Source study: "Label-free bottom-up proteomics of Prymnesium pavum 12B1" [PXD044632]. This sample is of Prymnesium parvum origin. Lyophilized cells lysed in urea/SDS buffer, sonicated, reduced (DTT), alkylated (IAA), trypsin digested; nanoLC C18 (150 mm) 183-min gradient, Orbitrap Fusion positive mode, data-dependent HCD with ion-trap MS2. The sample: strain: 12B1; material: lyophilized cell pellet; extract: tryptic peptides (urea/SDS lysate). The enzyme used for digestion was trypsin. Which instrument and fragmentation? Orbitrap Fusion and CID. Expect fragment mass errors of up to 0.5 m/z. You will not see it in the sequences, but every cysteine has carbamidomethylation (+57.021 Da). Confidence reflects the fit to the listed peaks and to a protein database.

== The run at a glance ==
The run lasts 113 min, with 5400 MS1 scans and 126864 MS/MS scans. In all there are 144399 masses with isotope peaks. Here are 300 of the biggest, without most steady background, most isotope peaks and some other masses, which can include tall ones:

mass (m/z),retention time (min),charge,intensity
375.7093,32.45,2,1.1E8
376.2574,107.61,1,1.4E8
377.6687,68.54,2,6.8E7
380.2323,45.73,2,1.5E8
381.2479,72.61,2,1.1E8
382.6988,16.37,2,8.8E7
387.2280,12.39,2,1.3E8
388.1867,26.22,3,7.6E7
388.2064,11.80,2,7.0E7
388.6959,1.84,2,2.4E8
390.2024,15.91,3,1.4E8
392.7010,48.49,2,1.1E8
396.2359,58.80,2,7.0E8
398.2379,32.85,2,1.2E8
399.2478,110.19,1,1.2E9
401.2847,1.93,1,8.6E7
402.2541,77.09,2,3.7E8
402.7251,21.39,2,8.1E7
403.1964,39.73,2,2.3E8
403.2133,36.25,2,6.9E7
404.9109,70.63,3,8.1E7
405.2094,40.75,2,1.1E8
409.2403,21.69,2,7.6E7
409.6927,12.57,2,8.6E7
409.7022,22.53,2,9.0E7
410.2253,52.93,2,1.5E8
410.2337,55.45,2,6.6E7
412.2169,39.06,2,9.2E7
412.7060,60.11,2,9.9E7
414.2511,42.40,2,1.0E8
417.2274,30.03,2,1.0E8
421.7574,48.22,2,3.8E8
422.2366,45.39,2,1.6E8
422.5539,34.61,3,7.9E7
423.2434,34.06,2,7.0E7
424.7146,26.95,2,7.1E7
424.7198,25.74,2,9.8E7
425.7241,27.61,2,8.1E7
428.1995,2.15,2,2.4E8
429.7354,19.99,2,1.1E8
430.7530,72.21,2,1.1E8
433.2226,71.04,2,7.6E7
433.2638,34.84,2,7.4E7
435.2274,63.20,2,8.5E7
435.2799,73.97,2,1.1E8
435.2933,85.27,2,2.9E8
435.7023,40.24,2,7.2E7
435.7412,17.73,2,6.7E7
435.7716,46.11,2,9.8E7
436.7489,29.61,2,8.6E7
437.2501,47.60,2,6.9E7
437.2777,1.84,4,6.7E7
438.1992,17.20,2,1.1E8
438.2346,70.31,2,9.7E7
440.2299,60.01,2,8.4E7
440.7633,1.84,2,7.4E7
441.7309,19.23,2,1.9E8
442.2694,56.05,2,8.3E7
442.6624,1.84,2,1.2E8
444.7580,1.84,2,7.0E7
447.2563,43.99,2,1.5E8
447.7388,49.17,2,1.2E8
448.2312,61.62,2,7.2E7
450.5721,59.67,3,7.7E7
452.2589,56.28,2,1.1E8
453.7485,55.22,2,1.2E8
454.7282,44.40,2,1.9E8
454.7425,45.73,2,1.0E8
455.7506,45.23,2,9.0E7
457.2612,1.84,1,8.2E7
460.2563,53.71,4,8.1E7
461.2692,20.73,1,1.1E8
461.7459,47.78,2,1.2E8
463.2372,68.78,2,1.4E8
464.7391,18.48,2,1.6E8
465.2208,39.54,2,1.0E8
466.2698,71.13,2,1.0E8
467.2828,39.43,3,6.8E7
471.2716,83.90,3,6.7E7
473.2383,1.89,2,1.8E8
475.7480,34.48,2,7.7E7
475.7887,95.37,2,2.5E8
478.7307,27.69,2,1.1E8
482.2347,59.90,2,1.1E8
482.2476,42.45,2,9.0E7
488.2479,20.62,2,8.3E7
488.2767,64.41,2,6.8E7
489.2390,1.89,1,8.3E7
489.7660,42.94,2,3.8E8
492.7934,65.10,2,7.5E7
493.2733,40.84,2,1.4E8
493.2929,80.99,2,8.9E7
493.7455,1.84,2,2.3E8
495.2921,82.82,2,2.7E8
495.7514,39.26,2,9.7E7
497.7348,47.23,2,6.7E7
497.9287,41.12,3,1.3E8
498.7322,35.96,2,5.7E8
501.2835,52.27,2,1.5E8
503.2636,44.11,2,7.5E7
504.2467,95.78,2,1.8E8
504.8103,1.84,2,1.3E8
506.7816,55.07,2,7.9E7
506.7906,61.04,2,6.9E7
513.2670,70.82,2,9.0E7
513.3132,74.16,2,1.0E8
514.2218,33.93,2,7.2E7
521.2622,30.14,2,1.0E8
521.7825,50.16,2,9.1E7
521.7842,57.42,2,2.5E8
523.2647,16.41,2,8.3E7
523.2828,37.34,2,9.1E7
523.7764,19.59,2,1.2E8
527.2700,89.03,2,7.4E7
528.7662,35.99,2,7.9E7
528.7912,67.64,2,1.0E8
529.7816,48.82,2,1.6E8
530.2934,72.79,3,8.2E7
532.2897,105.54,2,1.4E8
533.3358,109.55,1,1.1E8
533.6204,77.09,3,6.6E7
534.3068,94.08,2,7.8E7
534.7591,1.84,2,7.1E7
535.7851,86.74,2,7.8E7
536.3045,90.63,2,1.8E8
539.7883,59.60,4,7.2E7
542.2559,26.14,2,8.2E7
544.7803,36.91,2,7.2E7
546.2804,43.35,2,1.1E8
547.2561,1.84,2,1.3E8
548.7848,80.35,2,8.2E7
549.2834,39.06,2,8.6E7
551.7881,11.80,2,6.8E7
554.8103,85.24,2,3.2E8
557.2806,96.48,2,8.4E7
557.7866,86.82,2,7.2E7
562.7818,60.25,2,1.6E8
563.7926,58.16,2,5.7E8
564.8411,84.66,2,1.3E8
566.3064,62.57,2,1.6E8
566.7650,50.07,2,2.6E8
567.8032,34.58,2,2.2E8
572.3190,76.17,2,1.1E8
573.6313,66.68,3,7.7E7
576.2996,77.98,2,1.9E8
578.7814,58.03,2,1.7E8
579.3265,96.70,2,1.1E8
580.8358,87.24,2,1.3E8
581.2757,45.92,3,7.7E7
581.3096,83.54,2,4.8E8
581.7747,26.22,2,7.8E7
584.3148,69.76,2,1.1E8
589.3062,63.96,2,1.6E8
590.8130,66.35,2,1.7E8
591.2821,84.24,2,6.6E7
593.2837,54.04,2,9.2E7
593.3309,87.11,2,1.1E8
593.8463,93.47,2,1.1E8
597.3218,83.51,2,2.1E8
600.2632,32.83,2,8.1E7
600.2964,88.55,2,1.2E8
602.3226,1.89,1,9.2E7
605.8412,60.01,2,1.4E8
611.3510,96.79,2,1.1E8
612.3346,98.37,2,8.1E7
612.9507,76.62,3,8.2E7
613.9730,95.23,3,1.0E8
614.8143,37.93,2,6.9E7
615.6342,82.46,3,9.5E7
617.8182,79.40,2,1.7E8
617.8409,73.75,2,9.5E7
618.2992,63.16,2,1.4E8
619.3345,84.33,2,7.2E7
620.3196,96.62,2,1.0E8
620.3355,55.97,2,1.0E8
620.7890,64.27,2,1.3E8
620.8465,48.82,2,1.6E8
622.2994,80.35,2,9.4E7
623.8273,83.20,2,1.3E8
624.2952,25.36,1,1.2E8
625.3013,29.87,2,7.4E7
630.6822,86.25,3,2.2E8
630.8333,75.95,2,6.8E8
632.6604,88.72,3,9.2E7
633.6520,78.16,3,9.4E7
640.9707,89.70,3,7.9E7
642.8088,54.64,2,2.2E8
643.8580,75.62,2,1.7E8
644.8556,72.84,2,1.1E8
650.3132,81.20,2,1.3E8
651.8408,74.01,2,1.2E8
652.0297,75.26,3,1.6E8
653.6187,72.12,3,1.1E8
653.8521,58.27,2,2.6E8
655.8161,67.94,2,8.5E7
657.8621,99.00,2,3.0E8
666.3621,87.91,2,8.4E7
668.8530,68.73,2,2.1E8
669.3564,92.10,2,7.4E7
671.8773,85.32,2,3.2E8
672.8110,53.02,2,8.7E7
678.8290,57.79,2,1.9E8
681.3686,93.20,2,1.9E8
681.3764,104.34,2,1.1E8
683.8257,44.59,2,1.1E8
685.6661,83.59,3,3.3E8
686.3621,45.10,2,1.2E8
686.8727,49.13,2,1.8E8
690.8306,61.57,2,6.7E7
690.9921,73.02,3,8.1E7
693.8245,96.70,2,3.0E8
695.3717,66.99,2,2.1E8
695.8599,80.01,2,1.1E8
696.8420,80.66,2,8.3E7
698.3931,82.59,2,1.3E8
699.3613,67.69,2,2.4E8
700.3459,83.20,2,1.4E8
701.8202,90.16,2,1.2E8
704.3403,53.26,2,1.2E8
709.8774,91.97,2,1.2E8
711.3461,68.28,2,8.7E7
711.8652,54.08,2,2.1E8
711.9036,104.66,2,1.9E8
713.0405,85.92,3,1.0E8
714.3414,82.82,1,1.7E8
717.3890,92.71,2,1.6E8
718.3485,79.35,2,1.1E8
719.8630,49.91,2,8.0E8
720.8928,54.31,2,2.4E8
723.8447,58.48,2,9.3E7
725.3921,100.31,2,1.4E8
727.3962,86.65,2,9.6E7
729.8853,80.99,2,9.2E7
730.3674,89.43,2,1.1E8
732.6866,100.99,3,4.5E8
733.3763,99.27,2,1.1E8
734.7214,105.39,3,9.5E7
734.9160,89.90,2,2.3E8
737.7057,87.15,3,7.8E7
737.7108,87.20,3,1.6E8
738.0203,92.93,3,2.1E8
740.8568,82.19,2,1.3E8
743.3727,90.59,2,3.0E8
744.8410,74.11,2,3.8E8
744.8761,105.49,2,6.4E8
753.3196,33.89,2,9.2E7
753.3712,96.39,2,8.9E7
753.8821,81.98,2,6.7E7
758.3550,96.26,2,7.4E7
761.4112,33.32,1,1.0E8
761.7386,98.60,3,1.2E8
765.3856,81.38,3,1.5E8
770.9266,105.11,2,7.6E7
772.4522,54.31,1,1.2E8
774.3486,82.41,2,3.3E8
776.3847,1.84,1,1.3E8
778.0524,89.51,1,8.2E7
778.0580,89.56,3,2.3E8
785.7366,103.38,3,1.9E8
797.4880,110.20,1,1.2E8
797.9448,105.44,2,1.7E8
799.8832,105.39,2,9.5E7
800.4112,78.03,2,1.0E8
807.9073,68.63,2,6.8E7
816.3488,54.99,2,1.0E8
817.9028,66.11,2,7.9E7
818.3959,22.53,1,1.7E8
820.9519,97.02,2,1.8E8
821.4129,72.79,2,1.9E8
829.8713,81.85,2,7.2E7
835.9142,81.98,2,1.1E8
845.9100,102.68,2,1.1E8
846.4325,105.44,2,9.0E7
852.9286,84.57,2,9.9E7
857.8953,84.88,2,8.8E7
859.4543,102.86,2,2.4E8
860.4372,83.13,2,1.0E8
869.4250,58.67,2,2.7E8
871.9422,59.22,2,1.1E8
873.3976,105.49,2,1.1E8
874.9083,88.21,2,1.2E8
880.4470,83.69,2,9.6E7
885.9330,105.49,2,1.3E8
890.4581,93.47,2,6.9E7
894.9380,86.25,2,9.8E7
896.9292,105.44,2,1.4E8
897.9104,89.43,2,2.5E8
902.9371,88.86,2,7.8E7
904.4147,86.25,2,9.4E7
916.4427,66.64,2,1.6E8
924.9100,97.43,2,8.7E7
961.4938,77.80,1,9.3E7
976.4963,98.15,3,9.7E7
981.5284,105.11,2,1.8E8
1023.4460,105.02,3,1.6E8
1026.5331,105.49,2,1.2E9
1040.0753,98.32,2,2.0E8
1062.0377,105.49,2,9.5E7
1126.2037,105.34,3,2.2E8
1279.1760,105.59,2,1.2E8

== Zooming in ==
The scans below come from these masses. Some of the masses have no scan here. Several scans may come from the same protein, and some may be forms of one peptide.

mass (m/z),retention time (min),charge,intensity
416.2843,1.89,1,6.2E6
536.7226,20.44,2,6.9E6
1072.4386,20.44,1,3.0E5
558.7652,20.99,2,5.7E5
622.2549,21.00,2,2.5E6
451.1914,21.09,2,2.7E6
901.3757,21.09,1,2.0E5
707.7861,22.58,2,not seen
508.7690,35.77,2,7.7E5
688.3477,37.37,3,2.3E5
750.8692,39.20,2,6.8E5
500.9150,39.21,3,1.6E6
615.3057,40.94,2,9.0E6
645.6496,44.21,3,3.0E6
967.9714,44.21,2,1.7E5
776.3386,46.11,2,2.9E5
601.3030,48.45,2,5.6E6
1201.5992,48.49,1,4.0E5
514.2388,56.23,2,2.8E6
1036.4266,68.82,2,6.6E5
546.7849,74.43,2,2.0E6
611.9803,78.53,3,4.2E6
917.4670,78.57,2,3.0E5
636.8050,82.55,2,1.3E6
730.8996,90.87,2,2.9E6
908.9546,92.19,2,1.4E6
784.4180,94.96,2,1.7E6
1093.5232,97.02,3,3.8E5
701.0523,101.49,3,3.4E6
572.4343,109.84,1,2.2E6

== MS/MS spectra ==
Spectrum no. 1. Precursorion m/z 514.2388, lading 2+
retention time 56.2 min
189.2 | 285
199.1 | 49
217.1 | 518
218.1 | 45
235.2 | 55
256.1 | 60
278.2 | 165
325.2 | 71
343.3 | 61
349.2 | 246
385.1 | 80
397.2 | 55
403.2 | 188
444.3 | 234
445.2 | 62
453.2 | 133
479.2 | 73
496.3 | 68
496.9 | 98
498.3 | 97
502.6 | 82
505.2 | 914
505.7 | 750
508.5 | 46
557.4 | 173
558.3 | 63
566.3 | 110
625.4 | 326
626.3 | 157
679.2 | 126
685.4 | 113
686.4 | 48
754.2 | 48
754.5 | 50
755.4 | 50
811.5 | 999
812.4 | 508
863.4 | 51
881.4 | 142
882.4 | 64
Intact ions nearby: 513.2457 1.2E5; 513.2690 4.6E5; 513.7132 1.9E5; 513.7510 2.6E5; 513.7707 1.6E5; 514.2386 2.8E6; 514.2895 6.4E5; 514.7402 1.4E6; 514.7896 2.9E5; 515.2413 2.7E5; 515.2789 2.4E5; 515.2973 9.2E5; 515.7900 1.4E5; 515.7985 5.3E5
Sequence: DTGELYAMK
Match confidence: almost certain
Fragment matches: a(2) 189.2, b(2)-18 199.1, b(2) 217.1, b(3)-18 256.1, y(2) 278.2, y(3) 349.2, b(4)-18 385.1, y(7)-18^2+ 397.2, b(4) 403.2, b(5)-18 498.3, parent-18^2+ 505.2, y(5) 625.4, y(5) iso1 626.3, b(6) 679.2, y(6) 754.5, y(7) 811.5, y(7) iso1 812.4, b(8)-18 863.4, b(8) 881.4, b(8) iso1 882.4

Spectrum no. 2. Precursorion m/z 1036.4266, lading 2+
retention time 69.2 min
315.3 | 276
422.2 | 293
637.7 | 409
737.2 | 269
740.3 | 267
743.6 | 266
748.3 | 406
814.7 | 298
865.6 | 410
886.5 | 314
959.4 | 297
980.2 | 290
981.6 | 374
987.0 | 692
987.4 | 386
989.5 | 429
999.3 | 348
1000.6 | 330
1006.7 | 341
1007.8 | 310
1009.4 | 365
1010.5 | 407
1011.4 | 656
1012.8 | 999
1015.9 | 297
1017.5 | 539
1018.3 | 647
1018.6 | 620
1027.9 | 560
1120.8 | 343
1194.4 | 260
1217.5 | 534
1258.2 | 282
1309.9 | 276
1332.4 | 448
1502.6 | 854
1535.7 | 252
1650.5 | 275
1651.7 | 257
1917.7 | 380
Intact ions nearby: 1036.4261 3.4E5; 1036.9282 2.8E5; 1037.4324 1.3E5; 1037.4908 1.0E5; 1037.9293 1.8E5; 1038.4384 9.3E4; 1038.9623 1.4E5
Sequence: GPPGGGFGGGGGGGGGECYDFQK
Match confidence: highly likely
Fragment matches: y(3) 422.2, y(12)^2+ 637.7, y(21)^2+ 959.4, y(7) 989.5, parent-18^2+ 1027.9, b(17)-18 1194.4, y(11) 1217.5, y(16) 1502.6, b(19) 1535.7, b(20) 1650.5, b(20) iso1 1651.7, y(21) 1917.7

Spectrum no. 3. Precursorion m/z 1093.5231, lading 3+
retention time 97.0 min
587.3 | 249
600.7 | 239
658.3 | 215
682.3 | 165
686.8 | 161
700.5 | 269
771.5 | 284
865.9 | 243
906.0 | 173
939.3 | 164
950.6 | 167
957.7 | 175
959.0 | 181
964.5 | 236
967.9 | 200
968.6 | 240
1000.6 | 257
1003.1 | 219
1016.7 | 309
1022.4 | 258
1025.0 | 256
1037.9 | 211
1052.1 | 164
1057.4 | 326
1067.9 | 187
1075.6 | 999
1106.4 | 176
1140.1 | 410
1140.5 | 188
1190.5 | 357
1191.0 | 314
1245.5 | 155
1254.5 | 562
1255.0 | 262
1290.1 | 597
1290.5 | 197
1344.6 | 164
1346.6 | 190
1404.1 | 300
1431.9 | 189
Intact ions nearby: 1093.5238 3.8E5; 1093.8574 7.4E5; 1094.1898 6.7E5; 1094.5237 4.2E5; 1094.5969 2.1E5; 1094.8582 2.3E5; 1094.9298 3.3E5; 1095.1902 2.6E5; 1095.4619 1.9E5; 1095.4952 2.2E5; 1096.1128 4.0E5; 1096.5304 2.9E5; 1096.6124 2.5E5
Sequence: TLQEDLAQTETNGFGSTIGDSRPLANGAMAGR
Match confidence: highly likely
Fragment matches: b(5) 587.3, y(7)-18 or y(13)^2+ 658.3, b(6) 700.5, b(7) 771.5, y(18)^2+ 865.9, y(10) 957.7, y(20)^2+ 967.9, b(9) 1000.6, y(30)^3+ 1022.4, y(21)^2+ 1025.0, y(22)^2+ 1075.6, y(23)^2+ 1140.1, y(24)^2+ 1190.5, y(25)^2+ 1254.5, y(26)^2+ 1290.1, b(12) 1344.6, y(27)^2+ 1346.6, y(28)^2+ 1404.1

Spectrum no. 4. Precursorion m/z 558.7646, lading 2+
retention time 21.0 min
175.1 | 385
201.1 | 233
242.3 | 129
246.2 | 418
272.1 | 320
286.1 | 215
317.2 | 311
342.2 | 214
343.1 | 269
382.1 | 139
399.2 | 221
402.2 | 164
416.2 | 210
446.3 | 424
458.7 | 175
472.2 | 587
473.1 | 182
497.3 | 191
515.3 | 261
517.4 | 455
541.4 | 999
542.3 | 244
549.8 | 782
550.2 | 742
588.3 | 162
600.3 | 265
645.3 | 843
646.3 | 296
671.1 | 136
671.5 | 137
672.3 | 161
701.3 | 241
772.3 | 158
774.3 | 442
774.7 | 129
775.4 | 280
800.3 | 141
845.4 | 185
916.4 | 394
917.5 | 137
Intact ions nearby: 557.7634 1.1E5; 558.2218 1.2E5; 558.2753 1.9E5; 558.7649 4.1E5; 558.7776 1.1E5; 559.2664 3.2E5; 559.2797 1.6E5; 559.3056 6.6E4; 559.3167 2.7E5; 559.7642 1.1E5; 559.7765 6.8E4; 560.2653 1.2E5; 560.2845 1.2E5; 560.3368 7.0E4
Sequence: AEAAEGAAEAAR
Match confidence: almost certain
Fragment matches: y(1) 175.1, b(2) 201.1, y(2) 246.2, b(3) 272.1, y(3) 317.2, b(4) 343.1, y(4) 446.3, y(10)^2+ 458.7, b(5) 472.2, b(5) iso1 473.1, y(5) 517.4, parent-18^2+ 549.8, y(6) 588.3, b(7) 600.3, y(7) 645.3, y(7) iso1 646.3, b(8) 671.5, a(9) 772.3, y(8) 774.3, b(9) 800.3, y(9) 845.4, y(10) 916.4, y(10) iso1 917.5

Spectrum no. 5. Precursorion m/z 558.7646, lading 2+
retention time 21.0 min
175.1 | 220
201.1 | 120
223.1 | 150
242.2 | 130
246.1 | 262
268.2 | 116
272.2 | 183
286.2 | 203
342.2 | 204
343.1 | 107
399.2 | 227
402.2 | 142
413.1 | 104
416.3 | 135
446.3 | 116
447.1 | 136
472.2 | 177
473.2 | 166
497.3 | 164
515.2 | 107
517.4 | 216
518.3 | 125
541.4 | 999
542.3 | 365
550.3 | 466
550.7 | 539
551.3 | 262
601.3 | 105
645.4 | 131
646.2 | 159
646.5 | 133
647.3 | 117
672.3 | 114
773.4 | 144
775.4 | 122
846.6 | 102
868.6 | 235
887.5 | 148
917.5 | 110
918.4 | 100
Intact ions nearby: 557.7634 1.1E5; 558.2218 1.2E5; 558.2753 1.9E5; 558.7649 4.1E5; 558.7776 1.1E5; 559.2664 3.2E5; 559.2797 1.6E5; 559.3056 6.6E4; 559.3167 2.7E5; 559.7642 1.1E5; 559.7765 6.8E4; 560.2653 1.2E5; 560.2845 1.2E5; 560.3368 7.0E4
The same precursor as scan 4 and at about the same time. Recurring here: that scan's b(2), b(3), b(5), y(1), y(2), y(4), y(5) and y(7).
Sequence: AEAAEGAAEAAR
Match confidence: almost certain
Fragment matches: y(1) 175.1, b(2) 201.1, y(2) 246.1, b(3) 272.2, y(4) 446.3, b(5) 472.2, y(5) 517.4, parent-18^2+ 550.3, parent-17^2+ 550.7, y(7) 645.4

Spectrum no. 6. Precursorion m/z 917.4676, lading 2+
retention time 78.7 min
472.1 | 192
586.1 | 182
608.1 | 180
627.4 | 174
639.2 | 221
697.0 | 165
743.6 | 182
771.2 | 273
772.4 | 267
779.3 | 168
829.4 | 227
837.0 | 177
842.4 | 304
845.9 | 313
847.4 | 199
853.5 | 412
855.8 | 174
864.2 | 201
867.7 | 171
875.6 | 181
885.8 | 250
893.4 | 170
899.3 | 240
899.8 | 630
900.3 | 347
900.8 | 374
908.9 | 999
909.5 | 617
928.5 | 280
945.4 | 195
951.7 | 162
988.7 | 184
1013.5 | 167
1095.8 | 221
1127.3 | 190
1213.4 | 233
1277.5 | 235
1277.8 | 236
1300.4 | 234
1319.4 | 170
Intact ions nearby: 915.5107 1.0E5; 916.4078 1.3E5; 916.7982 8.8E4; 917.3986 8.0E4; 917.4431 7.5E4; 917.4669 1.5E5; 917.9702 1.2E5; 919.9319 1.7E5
Sequence: QVTLDGMTGGTVEELRK
Match confidence: highly likely
Fragment matches: y(12)^2+ 639.2, y(13)^2+ 697.0, b(8)-17 829.4, y(16)^2+ 853.5, parent-18^2+ 908.9, y(9) 988.7, y(12) 1277.8

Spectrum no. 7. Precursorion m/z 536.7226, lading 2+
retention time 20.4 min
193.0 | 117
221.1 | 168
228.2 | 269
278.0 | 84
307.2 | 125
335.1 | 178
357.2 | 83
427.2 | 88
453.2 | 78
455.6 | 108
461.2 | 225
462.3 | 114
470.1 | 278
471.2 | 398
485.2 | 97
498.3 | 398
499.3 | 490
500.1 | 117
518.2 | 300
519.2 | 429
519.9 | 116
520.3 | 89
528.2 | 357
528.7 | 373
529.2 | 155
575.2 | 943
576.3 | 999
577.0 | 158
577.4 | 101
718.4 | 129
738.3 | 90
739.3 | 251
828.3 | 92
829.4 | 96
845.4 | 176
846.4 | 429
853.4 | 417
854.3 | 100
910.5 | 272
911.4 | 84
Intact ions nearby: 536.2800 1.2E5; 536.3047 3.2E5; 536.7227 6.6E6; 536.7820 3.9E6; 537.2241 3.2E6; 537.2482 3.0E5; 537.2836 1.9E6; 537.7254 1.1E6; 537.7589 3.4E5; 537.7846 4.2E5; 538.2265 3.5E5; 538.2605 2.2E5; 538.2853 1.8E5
Sequence: YGGGYGGGGGDR
Match confidence: almost certain
Fragment matches: a(2) 193.0, b(2) 221.1, b(3) 278.0, a(4) 307.2, b(4) 335.1, y(5) 461.2, a(5) 470.1, b(5) 498.3, y(6) 518.2, y(7) 575.2, y(8) 738.3

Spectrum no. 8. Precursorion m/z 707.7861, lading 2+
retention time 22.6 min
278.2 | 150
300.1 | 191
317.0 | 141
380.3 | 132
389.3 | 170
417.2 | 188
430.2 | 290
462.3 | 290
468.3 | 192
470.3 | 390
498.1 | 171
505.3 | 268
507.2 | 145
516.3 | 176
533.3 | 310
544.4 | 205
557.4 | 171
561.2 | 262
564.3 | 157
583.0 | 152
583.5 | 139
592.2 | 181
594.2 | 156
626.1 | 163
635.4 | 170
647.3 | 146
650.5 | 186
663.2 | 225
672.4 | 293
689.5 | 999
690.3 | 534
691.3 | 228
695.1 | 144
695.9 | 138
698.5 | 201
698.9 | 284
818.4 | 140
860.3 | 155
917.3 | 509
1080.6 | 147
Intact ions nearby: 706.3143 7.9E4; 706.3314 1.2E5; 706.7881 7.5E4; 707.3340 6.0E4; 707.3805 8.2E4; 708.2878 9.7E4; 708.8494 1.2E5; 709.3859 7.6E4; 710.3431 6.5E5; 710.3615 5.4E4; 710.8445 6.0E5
Sequence: YGGGYGGGGGGGGGGGDR
Match confidence: highly likely
Fragment matches: b(3) 278.2, b(4)-18 317.0, a(5) 470.3, b(5) 498.1, b(7)-18 594.2, y(9) 689.5, parent-18^2+ 698.9, y(12) 860.3, y(13) 917.3, y(14) 1080.6

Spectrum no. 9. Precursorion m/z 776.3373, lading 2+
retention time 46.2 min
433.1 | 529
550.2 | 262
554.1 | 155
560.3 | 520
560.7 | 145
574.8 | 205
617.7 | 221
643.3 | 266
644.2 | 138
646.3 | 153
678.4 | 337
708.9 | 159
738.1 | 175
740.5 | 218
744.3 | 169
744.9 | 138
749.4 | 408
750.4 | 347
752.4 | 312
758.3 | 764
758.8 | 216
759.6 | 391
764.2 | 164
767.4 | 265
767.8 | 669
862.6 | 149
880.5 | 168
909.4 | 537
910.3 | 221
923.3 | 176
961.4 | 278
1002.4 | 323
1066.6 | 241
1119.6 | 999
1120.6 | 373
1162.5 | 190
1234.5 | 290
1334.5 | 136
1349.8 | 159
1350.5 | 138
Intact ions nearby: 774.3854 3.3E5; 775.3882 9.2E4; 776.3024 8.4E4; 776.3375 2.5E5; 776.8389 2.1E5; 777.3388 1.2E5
Sequence: TTDDPLCAQCATAK
Match confidence: almost certain
Fragment matches: b(4) 433.1, y(5) 550.2, y(10)^2+ 560.3, b(6) 643.3, b(6) iso1 644.2, y(6) 678.4, y(7) 749.4, parent-18^2+ 767.4, y(8) 909.4, y(8) iso1 910.3, b(9) 1002.4, y(10) 1119.6, y(10) iso1 1120.6, b(10) 1162.5, y(11) 1234.5, b(12) 1334.5, y(12) 1349.8

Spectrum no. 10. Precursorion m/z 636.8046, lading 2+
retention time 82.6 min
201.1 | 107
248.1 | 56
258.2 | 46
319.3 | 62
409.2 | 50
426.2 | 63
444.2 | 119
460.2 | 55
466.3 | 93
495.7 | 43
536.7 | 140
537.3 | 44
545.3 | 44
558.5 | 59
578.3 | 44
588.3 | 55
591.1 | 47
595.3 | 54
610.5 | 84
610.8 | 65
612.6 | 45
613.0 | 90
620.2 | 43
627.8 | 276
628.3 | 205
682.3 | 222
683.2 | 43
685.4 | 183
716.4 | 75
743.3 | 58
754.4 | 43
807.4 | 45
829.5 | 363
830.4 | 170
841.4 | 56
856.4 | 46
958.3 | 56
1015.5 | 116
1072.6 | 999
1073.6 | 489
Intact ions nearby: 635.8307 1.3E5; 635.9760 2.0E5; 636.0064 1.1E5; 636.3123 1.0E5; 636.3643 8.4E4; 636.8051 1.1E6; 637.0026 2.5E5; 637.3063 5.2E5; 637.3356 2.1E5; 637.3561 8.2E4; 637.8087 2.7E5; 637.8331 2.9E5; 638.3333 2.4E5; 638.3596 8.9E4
Sequence: SIGGEFSEFATK
Match confidence: almost certain
Fragment matches: b(2) 201.1, y(2) 248.1, b(3) 258.2, y(3) 319.3, b(5)-18 426.2, b(5) 444.2, y(4) 466.3, y(10)^2+ 536.7, y(5)-17 578.3, y(5) 595.3, parent-18^2+ 627.8, y(6) 682.3, y(6) iso1 683.2, b(8) 807.4, y(7) 829.5, y(7) iso1 830.4, y(9) 1015.5, y(10) 1072.6, y(10) iso1 1073.6

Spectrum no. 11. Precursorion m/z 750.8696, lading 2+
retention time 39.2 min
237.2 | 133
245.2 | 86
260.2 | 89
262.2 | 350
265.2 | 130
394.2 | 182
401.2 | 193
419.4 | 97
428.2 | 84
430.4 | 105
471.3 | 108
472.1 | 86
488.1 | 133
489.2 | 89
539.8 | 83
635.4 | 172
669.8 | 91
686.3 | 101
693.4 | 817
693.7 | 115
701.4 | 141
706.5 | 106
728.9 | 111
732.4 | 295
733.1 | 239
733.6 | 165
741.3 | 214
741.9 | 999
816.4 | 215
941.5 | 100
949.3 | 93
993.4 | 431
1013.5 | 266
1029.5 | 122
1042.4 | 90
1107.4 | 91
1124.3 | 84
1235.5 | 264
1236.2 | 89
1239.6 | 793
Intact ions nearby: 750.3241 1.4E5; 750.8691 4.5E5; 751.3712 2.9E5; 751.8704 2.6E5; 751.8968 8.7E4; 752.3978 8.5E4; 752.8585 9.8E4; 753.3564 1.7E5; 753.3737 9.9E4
Sequence: DRAENVTGGIPESR
Match confidence: highly likely
Fragment matches: y(2)-17 245.2, y(2) 262.2, y(4)-17 471.3, y(13)^2+ 693.4, parent-18^2+ 741.9, y(8) 816.4, b(10) 1013.5, y(10) 1029.5, b(12) 1239.6

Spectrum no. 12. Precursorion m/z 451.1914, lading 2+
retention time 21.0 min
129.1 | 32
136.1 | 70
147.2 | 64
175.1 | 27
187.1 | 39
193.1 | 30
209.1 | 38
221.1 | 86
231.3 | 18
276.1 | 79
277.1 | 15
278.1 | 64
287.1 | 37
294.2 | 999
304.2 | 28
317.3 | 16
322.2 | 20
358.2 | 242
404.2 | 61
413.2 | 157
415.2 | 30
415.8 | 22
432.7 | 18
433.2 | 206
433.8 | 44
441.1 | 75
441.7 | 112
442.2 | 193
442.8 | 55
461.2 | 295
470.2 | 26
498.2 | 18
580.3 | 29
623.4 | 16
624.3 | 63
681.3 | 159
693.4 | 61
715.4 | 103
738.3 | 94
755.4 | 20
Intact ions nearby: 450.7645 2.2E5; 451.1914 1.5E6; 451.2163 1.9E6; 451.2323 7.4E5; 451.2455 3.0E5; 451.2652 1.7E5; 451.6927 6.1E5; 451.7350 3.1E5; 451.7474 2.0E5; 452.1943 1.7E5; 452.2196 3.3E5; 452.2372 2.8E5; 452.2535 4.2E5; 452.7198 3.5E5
Sequence: YGGYGGGDR
Match confidence: almost certain
Fragment matches: y(1) 175.1, a(2) 193.1, b(2) 221.1, b(3) 278.1, y(4) 404.2, a(4) 413.2, b(4) 441.1, parent-18^2+ 442.2, y(5) 461.2, a(5) 470.2, b(5) 498.2, y(6) 624.3, y(7) 681.3, y(8) 738.3

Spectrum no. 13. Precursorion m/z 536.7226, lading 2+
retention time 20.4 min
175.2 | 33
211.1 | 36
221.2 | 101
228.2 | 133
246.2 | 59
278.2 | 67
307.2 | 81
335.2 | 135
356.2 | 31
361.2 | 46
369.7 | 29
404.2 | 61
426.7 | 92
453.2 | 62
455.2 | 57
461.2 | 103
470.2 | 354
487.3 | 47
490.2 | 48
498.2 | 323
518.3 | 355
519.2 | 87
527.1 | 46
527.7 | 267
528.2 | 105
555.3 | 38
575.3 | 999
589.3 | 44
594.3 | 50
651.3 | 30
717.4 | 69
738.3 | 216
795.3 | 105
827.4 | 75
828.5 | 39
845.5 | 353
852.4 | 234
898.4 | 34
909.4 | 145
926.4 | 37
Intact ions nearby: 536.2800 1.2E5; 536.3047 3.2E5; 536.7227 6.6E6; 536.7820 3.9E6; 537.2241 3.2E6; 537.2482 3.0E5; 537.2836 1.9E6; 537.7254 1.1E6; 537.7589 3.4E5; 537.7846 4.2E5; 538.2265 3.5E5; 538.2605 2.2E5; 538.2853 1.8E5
The same precursor as scan 7 and at about the same time. The peaks in common include scan 7's b(2), b(3), b(4), b(5), y(5), y(6), y(7) and y(8).
Sequence: YGGGYGGGGGDR
Match confidence: almost certain
Fragment matches: y(1) 175.2, b(2) 221.2, b(3) 278.2, a(4) 307.2, b(4) 335.2, y(8)^2+ 369.7, y(4) 404.2, y(10)^2+ 426.7, y(11)^2+ 455.2, y(5) 461.2, a(5) 470.2, b(5) 498.2, y(6) 518.3, y(6) iso1 519.2, parent-18^2+ 527.7, b(6) 555.3, y(7) 575.3, b(7)-18 594.3, b(8)-18 651.3, y(8) 738.3, y(9) 795.3, y(10) 852.4, b(11) 898.4, y(11) 909.4

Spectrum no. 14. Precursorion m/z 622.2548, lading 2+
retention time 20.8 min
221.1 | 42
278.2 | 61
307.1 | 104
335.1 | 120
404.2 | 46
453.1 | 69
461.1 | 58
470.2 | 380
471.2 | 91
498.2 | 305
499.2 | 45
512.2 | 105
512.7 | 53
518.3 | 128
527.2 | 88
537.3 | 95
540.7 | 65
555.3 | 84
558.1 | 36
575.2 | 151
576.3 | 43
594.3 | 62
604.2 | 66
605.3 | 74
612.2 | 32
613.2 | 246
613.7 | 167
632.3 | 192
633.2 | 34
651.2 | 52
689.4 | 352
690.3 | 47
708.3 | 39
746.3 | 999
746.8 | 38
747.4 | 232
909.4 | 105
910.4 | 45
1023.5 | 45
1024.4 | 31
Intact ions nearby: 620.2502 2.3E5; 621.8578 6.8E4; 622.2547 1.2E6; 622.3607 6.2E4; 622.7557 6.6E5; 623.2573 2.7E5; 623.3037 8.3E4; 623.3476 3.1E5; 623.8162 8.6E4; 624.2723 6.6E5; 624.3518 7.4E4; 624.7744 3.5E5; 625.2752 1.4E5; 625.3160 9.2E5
Sequence: YGGGYGGGGGGGGDR
Match confidence: almost certain
Fragment matches: b(2) 221.1, b(3) 278.2, a(4) 307.1, b(4) 335.1, y(4) 404.2, y(5) 461.1, a(5) 470.2, b(5) 498.2, b(5) iso1 499.2, y(13)^2+ 512.2, y(6) 518.3, a(6) 527.2, b(6)-18 537.3, y(14)^2+ 540.7, b(6) 555.3, y(7) 575.2, y(7) iso1 576.3, b(7)-18 594.3, b(7) 612.2, parent-18^2+ 613.2, y(8) 632.3, y(8) iso1 633.2, b(8)-18 651.2, y(9) 689.4, y(9) iso1 690.3, b(9)-18 708.3, y(10) 746.3, y(11) 909.4, y(11) iso1 910.4, y(13) 1023.5, y(13) iso1 1024.4

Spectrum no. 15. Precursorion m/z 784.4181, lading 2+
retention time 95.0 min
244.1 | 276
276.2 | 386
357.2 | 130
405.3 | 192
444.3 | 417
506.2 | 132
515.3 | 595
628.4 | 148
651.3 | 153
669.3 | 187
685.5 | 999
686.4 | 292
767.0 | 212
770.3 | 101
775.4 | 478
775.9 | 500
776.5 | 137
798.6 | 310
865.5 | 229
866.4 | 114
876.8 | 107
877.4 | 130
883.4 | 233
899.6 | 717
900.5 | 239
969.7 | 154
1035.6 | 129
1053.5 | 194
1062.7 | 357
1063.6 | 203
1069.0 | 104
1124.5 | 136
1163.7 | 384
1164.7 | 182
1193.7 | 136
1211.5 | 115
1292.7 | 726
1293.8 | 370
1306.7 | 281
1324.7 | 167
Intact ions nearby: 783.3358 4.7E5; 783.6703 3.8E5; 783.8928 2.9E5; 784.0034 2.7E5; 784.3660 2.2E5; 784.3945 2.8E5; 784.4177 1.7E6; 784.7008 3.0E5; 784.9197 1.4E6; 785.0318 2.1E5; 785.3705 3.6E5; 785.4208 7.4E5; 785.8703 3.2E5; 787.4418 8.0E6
Sequence: FQETYTLGIASLPK
Match confidence: almost certain
Fragment matches: y(2) 244.1, b(2) 276.2, y(3) 357.2, b(3) 405.3, y(4) 444.3, b(4) 506.2, y(5) 515.3, y(6) 628.4, b(5)-18 651.3, b(5) 669.3, y(7) 685.5, y(7) iso1 686.4, b(6) 770.3, parent-18^2+ 775.9, y(8) 798.6, b(7)-18 865.5, b(7)-18 iso1 866.4, b(7) 883.4, y(9) 899.6, y(9) iso1 900.5, b(9)-18 1035.6, b(9) 1053.5, y(10) 1062.7, y(10) iso1 1063.6, b(10) 1124.5, y(11) 1163.7, y(11) iso1 1164.7, b(11)-18 1193.7, b(11) 1211.5, y(12) 1292.7, y(12) iso1 1293.8, b(12)-18 1306.7, b(12) 1324.7

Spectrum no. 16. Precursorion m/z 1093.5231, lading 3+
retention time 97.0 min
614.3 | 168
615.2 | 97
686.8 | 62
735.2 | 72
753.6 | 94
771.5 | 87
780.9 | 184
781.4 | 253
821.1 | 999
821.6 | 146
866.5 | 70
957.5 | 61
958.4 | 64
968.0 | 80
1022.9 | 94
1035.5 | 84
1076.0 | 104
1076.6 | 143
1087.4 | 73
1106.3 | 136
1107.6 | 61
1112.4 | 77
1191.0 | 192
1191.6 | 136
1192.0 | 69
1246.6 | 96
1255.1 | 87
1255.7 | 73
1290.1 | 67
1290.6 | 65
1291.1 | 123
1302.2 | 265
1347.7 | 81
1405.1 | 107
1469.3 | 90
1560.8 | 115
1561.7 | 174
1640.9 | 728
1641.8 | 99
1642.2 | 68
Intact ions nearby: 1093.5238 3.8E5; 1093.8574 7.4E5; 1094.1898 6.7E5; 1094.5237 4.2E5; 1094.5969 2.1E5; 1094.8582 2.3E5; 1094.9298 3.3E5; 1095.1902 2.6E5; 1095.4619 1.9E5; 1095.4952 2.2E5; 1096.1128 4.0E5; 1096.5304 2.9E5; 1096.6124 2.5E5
Same precursor as scan 3 and at about the same time. The peaks in common include that scan's b(7), y(10), y(20)^2+, y(22)^2+ and y(26)^2+.
Sequence: TLQEDLAQTETNGFGSTIGDSRPLANGAMAGR
Match confidence: highly likely
Fragment matches: y(14)^2+ 686.8, b(7) 771.5, y(10) 957.5, y(20)^2+ 968.0, y(22)^2+ 1076.0, b(10)-17 1112.4, y(24)^2+ 1191.0, y(26)^2+ 1290.1, b(25)^2+ 1302.2

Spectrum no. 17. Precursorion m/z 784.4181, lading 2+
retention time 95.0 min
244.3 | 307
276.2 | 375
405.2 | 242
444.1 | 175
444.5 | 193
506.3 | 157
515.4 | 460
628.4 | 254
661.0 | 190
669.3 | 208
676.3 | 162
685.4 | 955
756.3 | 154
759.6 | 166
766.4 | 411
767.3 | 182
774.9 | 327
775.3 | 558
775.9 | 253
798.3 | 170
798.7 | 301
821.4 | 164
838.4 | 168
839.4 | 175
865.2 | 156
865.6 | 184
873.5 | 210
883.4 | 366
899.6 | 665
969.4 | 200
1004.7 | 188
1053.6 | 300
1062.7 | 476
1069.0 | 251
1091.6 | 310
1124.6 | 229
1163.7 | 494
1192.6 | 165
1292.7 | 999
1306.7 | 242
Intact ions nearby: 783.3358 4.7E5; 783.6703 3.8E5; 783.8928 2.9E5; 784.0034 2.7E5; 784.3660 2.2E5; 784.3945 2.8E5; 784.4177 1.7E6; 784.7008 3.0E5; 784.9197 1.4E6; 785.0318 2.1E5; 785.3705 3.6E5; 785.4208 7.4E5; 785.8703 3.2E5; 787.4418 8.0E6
Same precursor as scan 15 and at about the same time. The peaks in common include that scan's y(5), y(6), y(7), y(8), y(9), y(10), y(11) and y(12).
Sequence: FQETYTLGIASLPK
Match confidence: almost certain
Fragment matches: y(2) 244.3, b(2) 276.2, b(3) 405.2, y(4) 444.5, b(4) 506.3, y(5) 515.4, y(6) 628.4, b(5) 669.3, y(7) 685.4, parent-18^2+ 775.3, y(8) 798.7, b(7) 883.4, y(9) 899.6, b(9) 1053.6, y(10) 1062.7, b(10) 1124.6, y(11) 1163.7, y(12) 1292.7, b(12)-18 1306.7

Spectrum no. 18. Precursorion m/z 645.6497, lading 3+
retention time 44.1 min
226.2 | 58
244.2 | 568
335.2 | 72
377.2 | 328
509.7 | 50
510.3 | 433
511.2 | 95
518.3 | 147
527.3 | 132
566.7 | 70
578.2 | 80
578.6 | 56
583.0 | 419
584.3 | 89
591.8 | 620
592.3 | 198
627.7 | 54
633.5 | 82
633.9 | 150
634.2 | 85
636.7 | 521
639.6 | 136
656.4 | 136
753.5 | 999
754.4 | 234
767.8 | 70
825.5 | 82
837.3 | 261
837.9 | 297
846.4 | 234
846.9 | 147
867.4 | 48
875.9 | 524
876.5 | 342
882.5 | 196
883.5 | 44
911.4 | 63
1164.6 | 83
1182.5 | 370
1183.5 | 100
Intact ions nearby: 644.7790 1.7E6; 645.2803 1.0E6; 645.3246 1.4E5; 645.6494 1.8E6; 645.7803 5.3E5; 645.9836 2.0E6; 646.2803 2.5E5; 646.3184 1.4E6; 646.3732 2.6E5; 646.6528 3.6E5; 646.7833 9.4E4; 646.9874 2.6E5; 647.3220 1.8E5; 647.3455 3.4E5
Sequence: LATDTAHQSQEPPSLDPK
Match confidence: almost certain
Fragment matches: y(2)-18 226.2, y(2) 244.2, y(7)^2+ 377.2, b(10)-18^2+ 518.3, b(10)^2+ 527.3, b(11)-18^2+ 583.0, b(11)^2+ 591.8, y(6) 656.4, y(7) 753.5, y(7) iso1 754.4, y(14)^2+ 767.8, y(15)^2+ 825.5, b(16)-18^2+ 837.3, b(16)^2+ 846.4, y(16)^2+ 875.9, y(8) 882.5, y(8) iso1 883.5, y(17)^2+ 911.4, b(11)-18 1164.6, b(11) 1182.5, b(11) iso1 1183.5

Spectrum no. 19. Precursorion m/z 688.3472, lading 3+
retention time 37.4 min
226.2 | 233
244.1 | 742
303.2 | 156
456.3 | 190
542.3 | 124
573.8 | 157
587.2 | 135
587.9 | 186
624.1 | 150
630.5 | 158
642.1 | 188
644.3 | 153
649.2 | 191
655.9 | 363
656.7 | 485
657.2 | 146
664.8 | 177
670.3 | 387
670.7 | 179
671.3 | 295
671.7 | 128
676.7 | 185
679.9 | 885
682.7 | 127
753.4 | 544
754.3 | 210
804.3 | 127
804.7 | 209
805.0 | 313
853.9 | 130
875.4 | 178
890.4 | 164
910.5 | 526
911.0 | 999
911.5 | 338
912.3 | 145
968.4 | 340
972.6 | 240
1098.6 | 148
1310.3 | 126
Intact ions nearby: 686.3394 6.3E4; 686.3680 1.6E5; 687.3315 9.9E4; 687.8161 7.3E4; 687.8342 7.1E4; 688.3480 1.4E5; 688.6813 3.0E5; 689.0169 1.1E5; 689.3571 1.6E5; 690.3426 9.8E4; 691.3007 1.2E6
Against scan 18, this peptide measures about 128.09 Da heavier. The peaks in common include that scan's y(2), y(6) and y(7). Moved by the same mass, divided by the ion's charge: scan 18's b(11)^2+ to 655.9 (b(12)^2+ here), b(16)^2+ to 910.5 (b(17)^2+ here).
Sequence: KLATDTAHQSQEPPSLDPK
Match confidence: highly likely
Fragment matches: y(2)-18 226.2, y(2) 244.1, y(5)-17 542.3, b(6) 630.5, b(12)^2+ 655.9, y(6) 656.7, y(7) 753.4, y(7) iso1 754.3, b(17)^2+ 910.5, y(18)^2+ 968.4

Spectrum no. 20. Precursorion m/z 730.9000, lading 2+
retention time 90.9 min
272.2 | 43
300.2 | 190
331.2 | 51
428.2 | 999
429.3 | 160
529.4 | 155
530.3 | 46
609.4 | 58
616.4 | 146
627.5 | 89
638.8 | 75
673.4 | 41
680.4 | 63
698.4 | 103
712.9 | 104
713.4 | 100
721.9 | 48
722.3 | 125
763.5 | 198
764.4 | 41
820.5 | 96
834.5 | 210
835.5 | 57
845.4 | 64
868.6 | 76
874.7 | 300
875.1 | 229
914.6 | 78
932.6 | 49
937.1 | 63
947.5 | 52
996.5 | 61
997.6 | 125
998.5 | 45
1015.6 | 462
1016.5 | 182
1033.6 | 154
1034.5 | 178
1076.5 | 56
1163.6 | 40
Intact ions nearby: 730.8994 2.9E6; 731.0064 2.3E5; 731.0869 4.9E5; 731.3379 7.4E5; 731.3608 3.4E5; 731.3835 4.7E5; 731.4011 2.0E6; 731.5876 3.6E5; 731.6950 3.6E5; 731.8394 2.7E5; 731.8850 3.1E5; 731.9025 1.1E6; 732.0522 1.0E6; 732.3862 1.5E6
Sequence: LALESIAFSTPPSK
Match confidence: almost certain
Fragment matches: y(3) 331.2, y(4) 428.2, y(4) iso1 429.3, y(5) 529.4, y(5) iso1 530.3, b(6)-18 609.4, y(6) 616.4, b(6) 627.5, y(12)^2+ 638.8, b(7)-18 680.4, b(7) 698.4, parent-18^2+ 721.9, y(7) 763.5, y(7) iso1 764.4, y(8) 834.5, y(8) iso1 835.5, b(8) 845.4, b(9)-18 914.6, b(9) 932.6, y(9) 947.5, b(10)-18 1015.6, b(10)-18 iso1 1016.5, b(10) 1033.6, y(10) 1034.5, y(11) 1163.6

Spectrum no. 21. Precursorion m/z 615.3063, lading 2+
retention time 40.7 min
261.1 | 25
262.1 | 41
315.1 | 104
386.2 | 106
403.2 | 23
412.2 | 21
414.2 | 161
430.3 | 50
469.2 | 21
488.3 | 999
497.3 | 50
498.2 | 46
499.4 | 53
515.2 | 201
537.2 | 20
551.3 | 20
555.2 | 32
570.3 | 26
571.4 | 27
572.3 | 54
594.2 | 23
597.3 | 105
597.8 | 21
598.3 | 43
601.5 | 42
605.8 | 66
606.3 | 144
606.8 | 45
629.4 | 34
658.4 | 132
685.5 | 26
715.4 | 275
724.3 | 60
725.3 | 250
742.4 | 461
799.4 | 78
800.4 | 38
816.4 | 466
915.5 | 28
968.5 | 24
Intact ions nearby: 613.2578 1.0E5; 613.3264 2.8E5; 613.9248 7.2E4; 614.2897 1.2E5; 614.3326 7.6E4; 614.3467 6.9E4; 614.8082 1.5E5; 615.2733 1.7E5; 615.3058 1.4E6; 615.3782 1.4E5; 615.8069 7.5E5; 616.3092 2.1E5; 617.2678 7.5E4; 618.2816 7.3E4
Compared with scan 11, this peptide measures about 271.13 Da lighter. Shared peaks include scan 11's y(2) and y(8). Moved by the same mass: that scan's b(10) to 742.4 (b(8) here), b(12) to 968.5 (b(10) here).
Sequence: AENVTGGIPESR
Match confidence: almost certain
Fragment matches: y(2) 262.1, b(3) 315.1, a(4) 386.2, b(4) 414.2, y(4) 488.3, b(5)-18 497.3, b(5) 515.2, b(6)-17 555.2, b(6) 572.3, parent-18^2+ 606.3, b(7) 629.4, y(6) 658.4, y(7) 715.4, b(8)-18 724.3, b(8)-17 725.3, b(8) 742.4, y(8)-17 799.4, y(8)-17 iso1 800.4, y(8) 816.4, y(9) 915.5, b(10) 968.5

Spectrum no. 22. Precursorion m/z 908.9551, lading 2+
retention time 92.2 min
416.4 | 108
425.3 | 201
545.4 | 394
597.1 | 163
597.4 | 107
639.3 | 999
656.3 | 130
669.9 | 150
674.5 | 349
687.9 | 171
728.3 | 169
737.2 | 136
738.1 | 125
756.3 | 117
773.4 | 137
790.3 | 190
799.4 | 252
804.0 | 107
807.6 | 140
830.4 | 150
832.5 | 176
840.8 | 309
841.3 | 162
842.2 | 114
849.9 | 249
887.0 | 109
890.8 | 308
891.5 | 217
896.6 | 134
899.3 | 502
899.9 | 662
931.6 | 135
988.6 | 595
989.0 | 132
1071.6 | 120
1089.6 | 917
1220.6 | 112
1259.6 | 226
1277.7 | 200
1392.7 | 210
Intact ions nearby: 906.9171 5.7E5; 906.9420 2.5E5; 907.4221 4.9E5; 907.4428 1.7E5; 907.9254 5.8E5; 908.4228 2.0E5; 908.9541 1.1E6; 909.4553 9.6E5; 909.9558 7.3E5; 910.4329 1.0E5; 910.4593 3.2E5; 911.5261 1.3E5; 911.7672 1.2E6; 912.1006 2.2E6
Compared with scan 6, this peptide measures about 17.02 Da lighter. Shared peaks include that scan's y(9), y(12) and y(12)^2+.
Sequence: (-17.03)-QVTLDGMTGGTVEELRK
Match confidence: almost certain
Fragment matches: y(3) 416.4, b(4) 425.3, y(4) 545.4, b(6) 597.1, y(12)^2+ 639.3, y(5) 674.5, b(7) 728.3, y(6) 773.4, y(15)^2+ 804.0, parent-18^2+ 899.9, y(8) 931.6, y(9) 988.6, y(10)-18 1071.6, y(10) 1089.6, y(11) 1220.6, y(12)-18 1259.6, y(12) 1277.7, y(13) 1392.7

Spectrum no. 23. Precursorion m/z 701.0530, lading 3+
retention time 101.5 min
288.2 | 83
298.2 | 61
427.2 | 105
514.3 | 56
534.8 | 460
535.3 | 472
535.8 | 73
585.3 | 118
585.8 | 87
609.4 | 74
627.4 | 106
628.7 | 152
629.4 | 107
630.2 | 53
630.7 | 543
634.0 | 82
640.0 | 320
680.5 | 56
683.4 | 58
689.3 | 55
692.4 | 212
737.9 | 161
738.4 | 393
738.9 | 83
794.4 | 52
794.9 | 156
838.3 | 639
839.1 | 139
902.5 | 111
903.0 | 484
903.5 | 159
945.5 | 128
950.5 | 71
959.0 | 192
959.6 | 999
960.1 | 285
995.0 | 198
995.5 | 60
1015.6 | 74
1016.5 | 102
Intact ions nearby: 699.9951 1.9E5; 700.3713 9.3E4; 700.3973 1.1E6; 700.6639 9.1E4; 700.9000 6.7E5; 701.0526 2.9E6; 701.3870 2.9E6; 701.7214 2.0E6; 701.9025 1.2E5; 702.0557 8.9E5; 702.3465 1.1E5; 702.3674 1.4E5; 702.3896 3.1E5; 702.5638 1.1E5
Sequence: LALESIAFSTPPSKLEELR
Match confidence: almost certain
Fragment matches: y(2) 288.2, b(3) 298.2, b(4) 427.2, b(5) 514.3, y(9)^2+ 535.3, y(10)^2+ 585.3, b(6)-18 609.4, b(6) 627.4, y(11)^2+ 628.7, y(17)^3+ 640.0, b(7)-18 680.5, y(13)^2+ 738.4, y(14)^2+ 794.4, y(15)^2+ 838.3, y(16)^2+ 902.5, y(17)^2+ 959.0, y(18)^2+ 995.0, b(10)-18 1015.6

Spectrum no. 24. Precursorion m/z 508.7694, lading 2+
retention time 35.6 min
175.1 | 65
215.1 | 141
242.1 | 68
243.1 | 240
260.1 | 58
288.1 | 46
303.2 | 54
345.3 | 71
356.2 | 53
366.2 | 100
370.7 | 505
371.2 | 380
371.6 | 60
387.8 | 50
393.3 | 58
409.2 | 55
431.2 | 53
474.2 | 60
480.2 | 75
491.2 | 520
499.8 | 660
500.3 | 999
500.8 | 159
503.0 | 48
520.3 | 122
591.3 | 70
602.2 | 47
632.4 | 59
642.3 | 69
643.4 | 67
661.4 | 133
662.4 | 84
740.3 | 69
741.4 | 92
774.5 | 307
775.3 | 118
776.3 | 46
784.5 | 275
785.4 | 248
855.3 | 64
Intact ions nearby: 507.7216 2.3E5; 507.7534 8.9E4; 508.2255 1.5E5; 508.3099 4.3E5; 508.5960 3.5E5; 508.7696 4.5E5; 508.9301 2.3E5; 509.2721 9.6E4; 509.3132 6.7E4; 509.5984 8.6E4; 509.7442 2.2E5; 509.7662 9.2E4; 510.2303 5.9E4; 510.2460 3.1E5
Sequence: LELTEQQR
Match confidence: almost certain
Fragment matches: y(1) 175.1, a(2) 215.1, b(2) 243.1, y(2) 303.2, b(3) 356.2, y(6)^2+ 387.8, y(3) 431.2, parent-18^2+ 499.8, y(5) 661.4, y(6) 774.5, y(6) iso1 775.3

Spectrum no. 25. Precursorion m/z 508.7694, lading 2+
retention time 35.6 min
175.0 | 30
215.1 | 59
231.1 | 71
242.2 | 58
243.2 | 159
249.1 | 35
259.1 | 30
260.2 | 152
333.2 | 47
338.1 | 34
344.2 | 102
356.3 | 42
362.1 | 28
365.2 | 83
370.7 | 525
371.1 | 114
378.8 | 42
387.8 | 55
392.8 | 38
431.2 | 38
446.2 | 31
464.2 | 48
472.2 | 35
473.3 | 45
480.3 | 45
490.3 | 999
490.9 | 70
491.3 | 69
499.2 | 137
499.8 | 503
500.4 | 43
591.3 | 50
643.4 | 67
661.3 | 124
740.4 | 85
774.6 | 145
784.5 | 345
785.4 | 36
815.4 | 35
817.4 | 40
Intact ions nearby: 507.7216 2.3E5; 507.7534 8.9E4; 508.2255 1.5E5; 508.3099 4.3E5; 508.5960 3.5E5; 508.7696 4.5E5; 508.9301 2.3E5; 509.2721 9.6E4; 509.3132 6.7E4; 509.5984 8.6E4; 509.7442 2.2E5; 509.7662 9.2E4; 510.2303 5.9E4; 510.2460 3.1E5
Same precursor as scan 24 and at about the same time. The peaks in common include scan 24's b(2), b(3), y(1), y(3), y(5), y(6) and y(6)^2+.
Sequence: LELTEQQR
Match confidence: highly likely
Fragment matches: y(1) 175.0, a(2) 215.1, b(2) 243.2, b(3)-18 338.1, b(3) 356.3, y(6)^2+ 387.8, y(3) 431.2, parent-18^2+ 499.8, y(5)-18 643.4, y(5) 661.3, y(6) 774.6

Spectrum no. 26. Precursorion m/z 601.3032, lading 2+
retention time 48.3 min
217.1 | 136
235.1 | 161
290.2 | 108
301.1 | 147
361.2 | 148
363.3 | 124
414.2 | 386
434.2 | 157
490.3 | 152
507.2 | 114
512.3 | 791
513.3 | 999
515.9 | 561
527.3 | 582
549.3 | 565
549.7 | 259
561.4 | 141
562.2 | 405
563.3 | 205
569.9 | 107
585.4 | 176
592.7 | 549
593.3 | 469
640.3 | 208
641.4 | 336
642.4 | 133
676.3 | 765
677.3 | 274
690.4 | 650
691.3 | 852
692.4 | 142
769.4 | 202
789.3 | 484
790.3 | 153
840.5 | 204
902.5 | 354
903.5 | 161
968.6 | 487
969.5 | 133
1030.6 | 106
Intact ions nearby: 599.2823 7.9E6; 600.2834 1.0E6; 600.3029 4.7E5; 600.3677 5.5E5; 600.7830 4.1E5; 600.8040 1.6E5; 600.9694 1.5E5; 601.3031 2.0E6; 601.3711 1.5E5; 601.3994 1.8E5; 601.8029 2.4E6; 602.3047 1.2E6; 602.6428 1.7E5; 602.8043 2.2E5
Sequence: VVEAIQQAQES
Match confidence: almost certain
Fragment matches: y(2)-18 217.1, y(2) 235.1, y(3) 363.3, y(4) 434.2, b(5) 512.3, y(5) 562.2, parent-17^2+ 593.3, b(6) 640.3, y(6) 690.4

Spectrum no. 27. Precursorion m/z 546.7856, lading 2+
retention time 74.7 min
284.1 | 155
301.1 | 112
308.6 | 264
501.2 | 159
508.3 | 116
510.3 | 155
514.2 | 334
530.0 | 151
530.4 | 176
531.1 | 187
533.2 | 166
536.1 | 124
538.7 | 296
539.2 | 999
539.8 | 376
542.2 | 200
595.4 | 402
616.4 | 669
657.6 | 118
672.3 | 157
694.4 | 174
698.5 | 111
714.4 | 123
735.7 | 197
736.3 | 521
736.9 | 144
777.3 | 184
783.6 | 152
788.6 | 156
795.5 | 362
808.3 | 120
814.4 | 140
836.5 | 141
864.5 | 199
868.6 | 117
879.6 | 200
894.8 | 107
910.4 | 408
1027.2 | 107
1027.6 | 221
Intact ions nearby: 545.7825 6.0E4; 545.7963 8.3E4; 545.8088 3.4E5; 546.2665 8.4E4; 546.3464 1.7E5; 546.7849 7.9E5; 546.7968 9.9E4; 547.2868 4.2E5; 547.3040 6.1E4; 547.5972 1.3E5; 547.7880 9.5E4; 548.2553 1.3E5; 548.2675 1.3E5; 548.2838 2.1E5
Sequence: not identified

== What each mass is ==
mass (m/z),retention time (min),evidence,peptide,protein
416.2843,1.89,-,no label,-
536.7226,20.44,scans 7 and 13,YGGGYGGGGGDR,C3H1-type domain-containing protein (A0AB34IGE0)
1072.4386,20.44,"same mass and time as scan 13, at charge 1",YGGGYGGGGGDR,C3H1-type domain-containing protein (A0AB34IGE0)
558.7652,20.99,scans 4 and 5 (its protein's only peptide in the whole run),AEAAEGAAEAAR,GB1/RHD3-type G domain-containing protein (A0AB34J3G4) (rests on one peptide)
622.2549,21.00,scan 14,YGGGYGGGGGGGGDR,C3H1-type domain-containing protein (A0AB34IGE0)
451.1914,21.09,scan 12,YGGYGGGDR,C3H1-type domain-containing protein (A0AB34IGE0)
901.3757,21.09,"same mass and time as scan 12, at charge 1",YGGYGGGDR,C3H1-type domain-containing protein (A0AB34IGE0)
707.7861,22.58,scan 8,YGGGYGGGGGGGGGGGDR,C3H1-type domain-containing protein (A0AB34IGE0)
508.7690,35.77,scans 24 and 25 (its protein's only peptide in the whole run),LELTEQQR,EF-hand domain-containing protein (A0AB34K1V2) (rests on one peptide)
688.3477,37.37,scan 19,KLATDTAHQSQEPPSLDPK,Non-specific serine/threonine protein kinase (A0AB34J833)
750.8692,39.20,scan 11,DRAENVTGGIPESR,C3H1-type domain-containing protein (A0AB34IGE0)
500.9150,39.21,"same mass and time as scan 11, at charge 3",DRAENVTGGIPESR,C3H1-type domain-containing protein (A0AB34IGE0)
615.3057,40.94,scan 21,AENVTGGIPESR,C3H1-type domain-containing protein (A0AB34IGE0)
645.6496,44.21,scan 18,LATDTAHQSQEPPSLDPK,Non-specific serine/threonine protein kinase (A0AB34J833)
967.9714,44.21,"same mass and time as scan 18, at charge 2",LATDTAHQSQEPPSLDPK,Non-specific serine/threonine protein kinase (A0AB34J833)
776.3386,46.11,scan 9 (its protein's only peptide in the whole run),TTDDPLCAQCATAK,Cellulase (A0AB34JR61) (rests on one peptide)
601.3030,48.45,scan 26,VVEAIQQAQES,Non-specific serine/threonine protein kinase (A0AB34J833)
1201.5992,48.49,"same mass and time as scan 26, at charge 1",VVEAIQQAQES,Non-specific serine/threonine protein kinase (A0AB34J833)
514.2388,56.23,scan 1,DTGELYAMK,Non-specific serine/threonine protein kinase (A0AB34J833)
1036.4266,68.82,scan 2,GPPGGGFGGGGGGGGGECYDFQK,C3H1-type domain-containing protein (A0AB34IGE0)
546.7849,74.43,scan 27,no label,-
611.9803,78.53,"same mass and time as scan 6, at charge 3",QVTLDGMTGGTVEELRK,Non-specific serine/threonine protein kinase (A0AB34J833)
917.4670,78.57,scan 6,QVTLDGMTGGTVEELRK,Non-specific serine/threonine protein kinase (A0AB34J833)
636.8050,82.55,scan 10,SIGGEFSEFATK,Uncharacterized protein (A0AB34K2U5)
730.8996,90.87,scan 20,LALESIAFSTPPSK,Non-specific serine/threonine protein kinase (A0AB34J833)
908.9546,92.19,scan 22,(-17.03)-QVTLDGMTGGTVEELRK,Non-specific serine/threonine protein kinase (A0AB34J833)
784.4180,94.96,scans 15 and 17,FQETYTLGIASLPK,Signal peptidase complex subunit 2 (A0AB34JUH2)
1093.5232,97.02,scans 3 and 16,TLQEDLAQTETNGFGSTIGDSRPLANGAMAGR,Uncharacterized protein (A0AB34K1I4)
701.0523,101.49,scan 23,LALESIAFSTPPSKLEELR,Non-specific serine/threonine protein kinase (A0AB34J833)
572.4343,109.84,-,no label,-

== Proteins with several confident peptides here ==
- Scans 1, 6, 18, 19, 20, 22, 23 and 26: 7 peptides of Non-specific serine/threonine protein kinase (AB1Y20_001967, A0AB34J833). These scans cover residues 24-42, 106-131, 384-402 and 552-562 of its 562 residues.
- Scans 2, 7, 8, 11, 12, 13, 14 and 21: 7 peptides of C3H1-type domain-containing protein (AB1Y20_014171, A0AB34IGE0). These scans cover residues 90-126, 176-199, 208-219 and 229-246 of its 260 residues.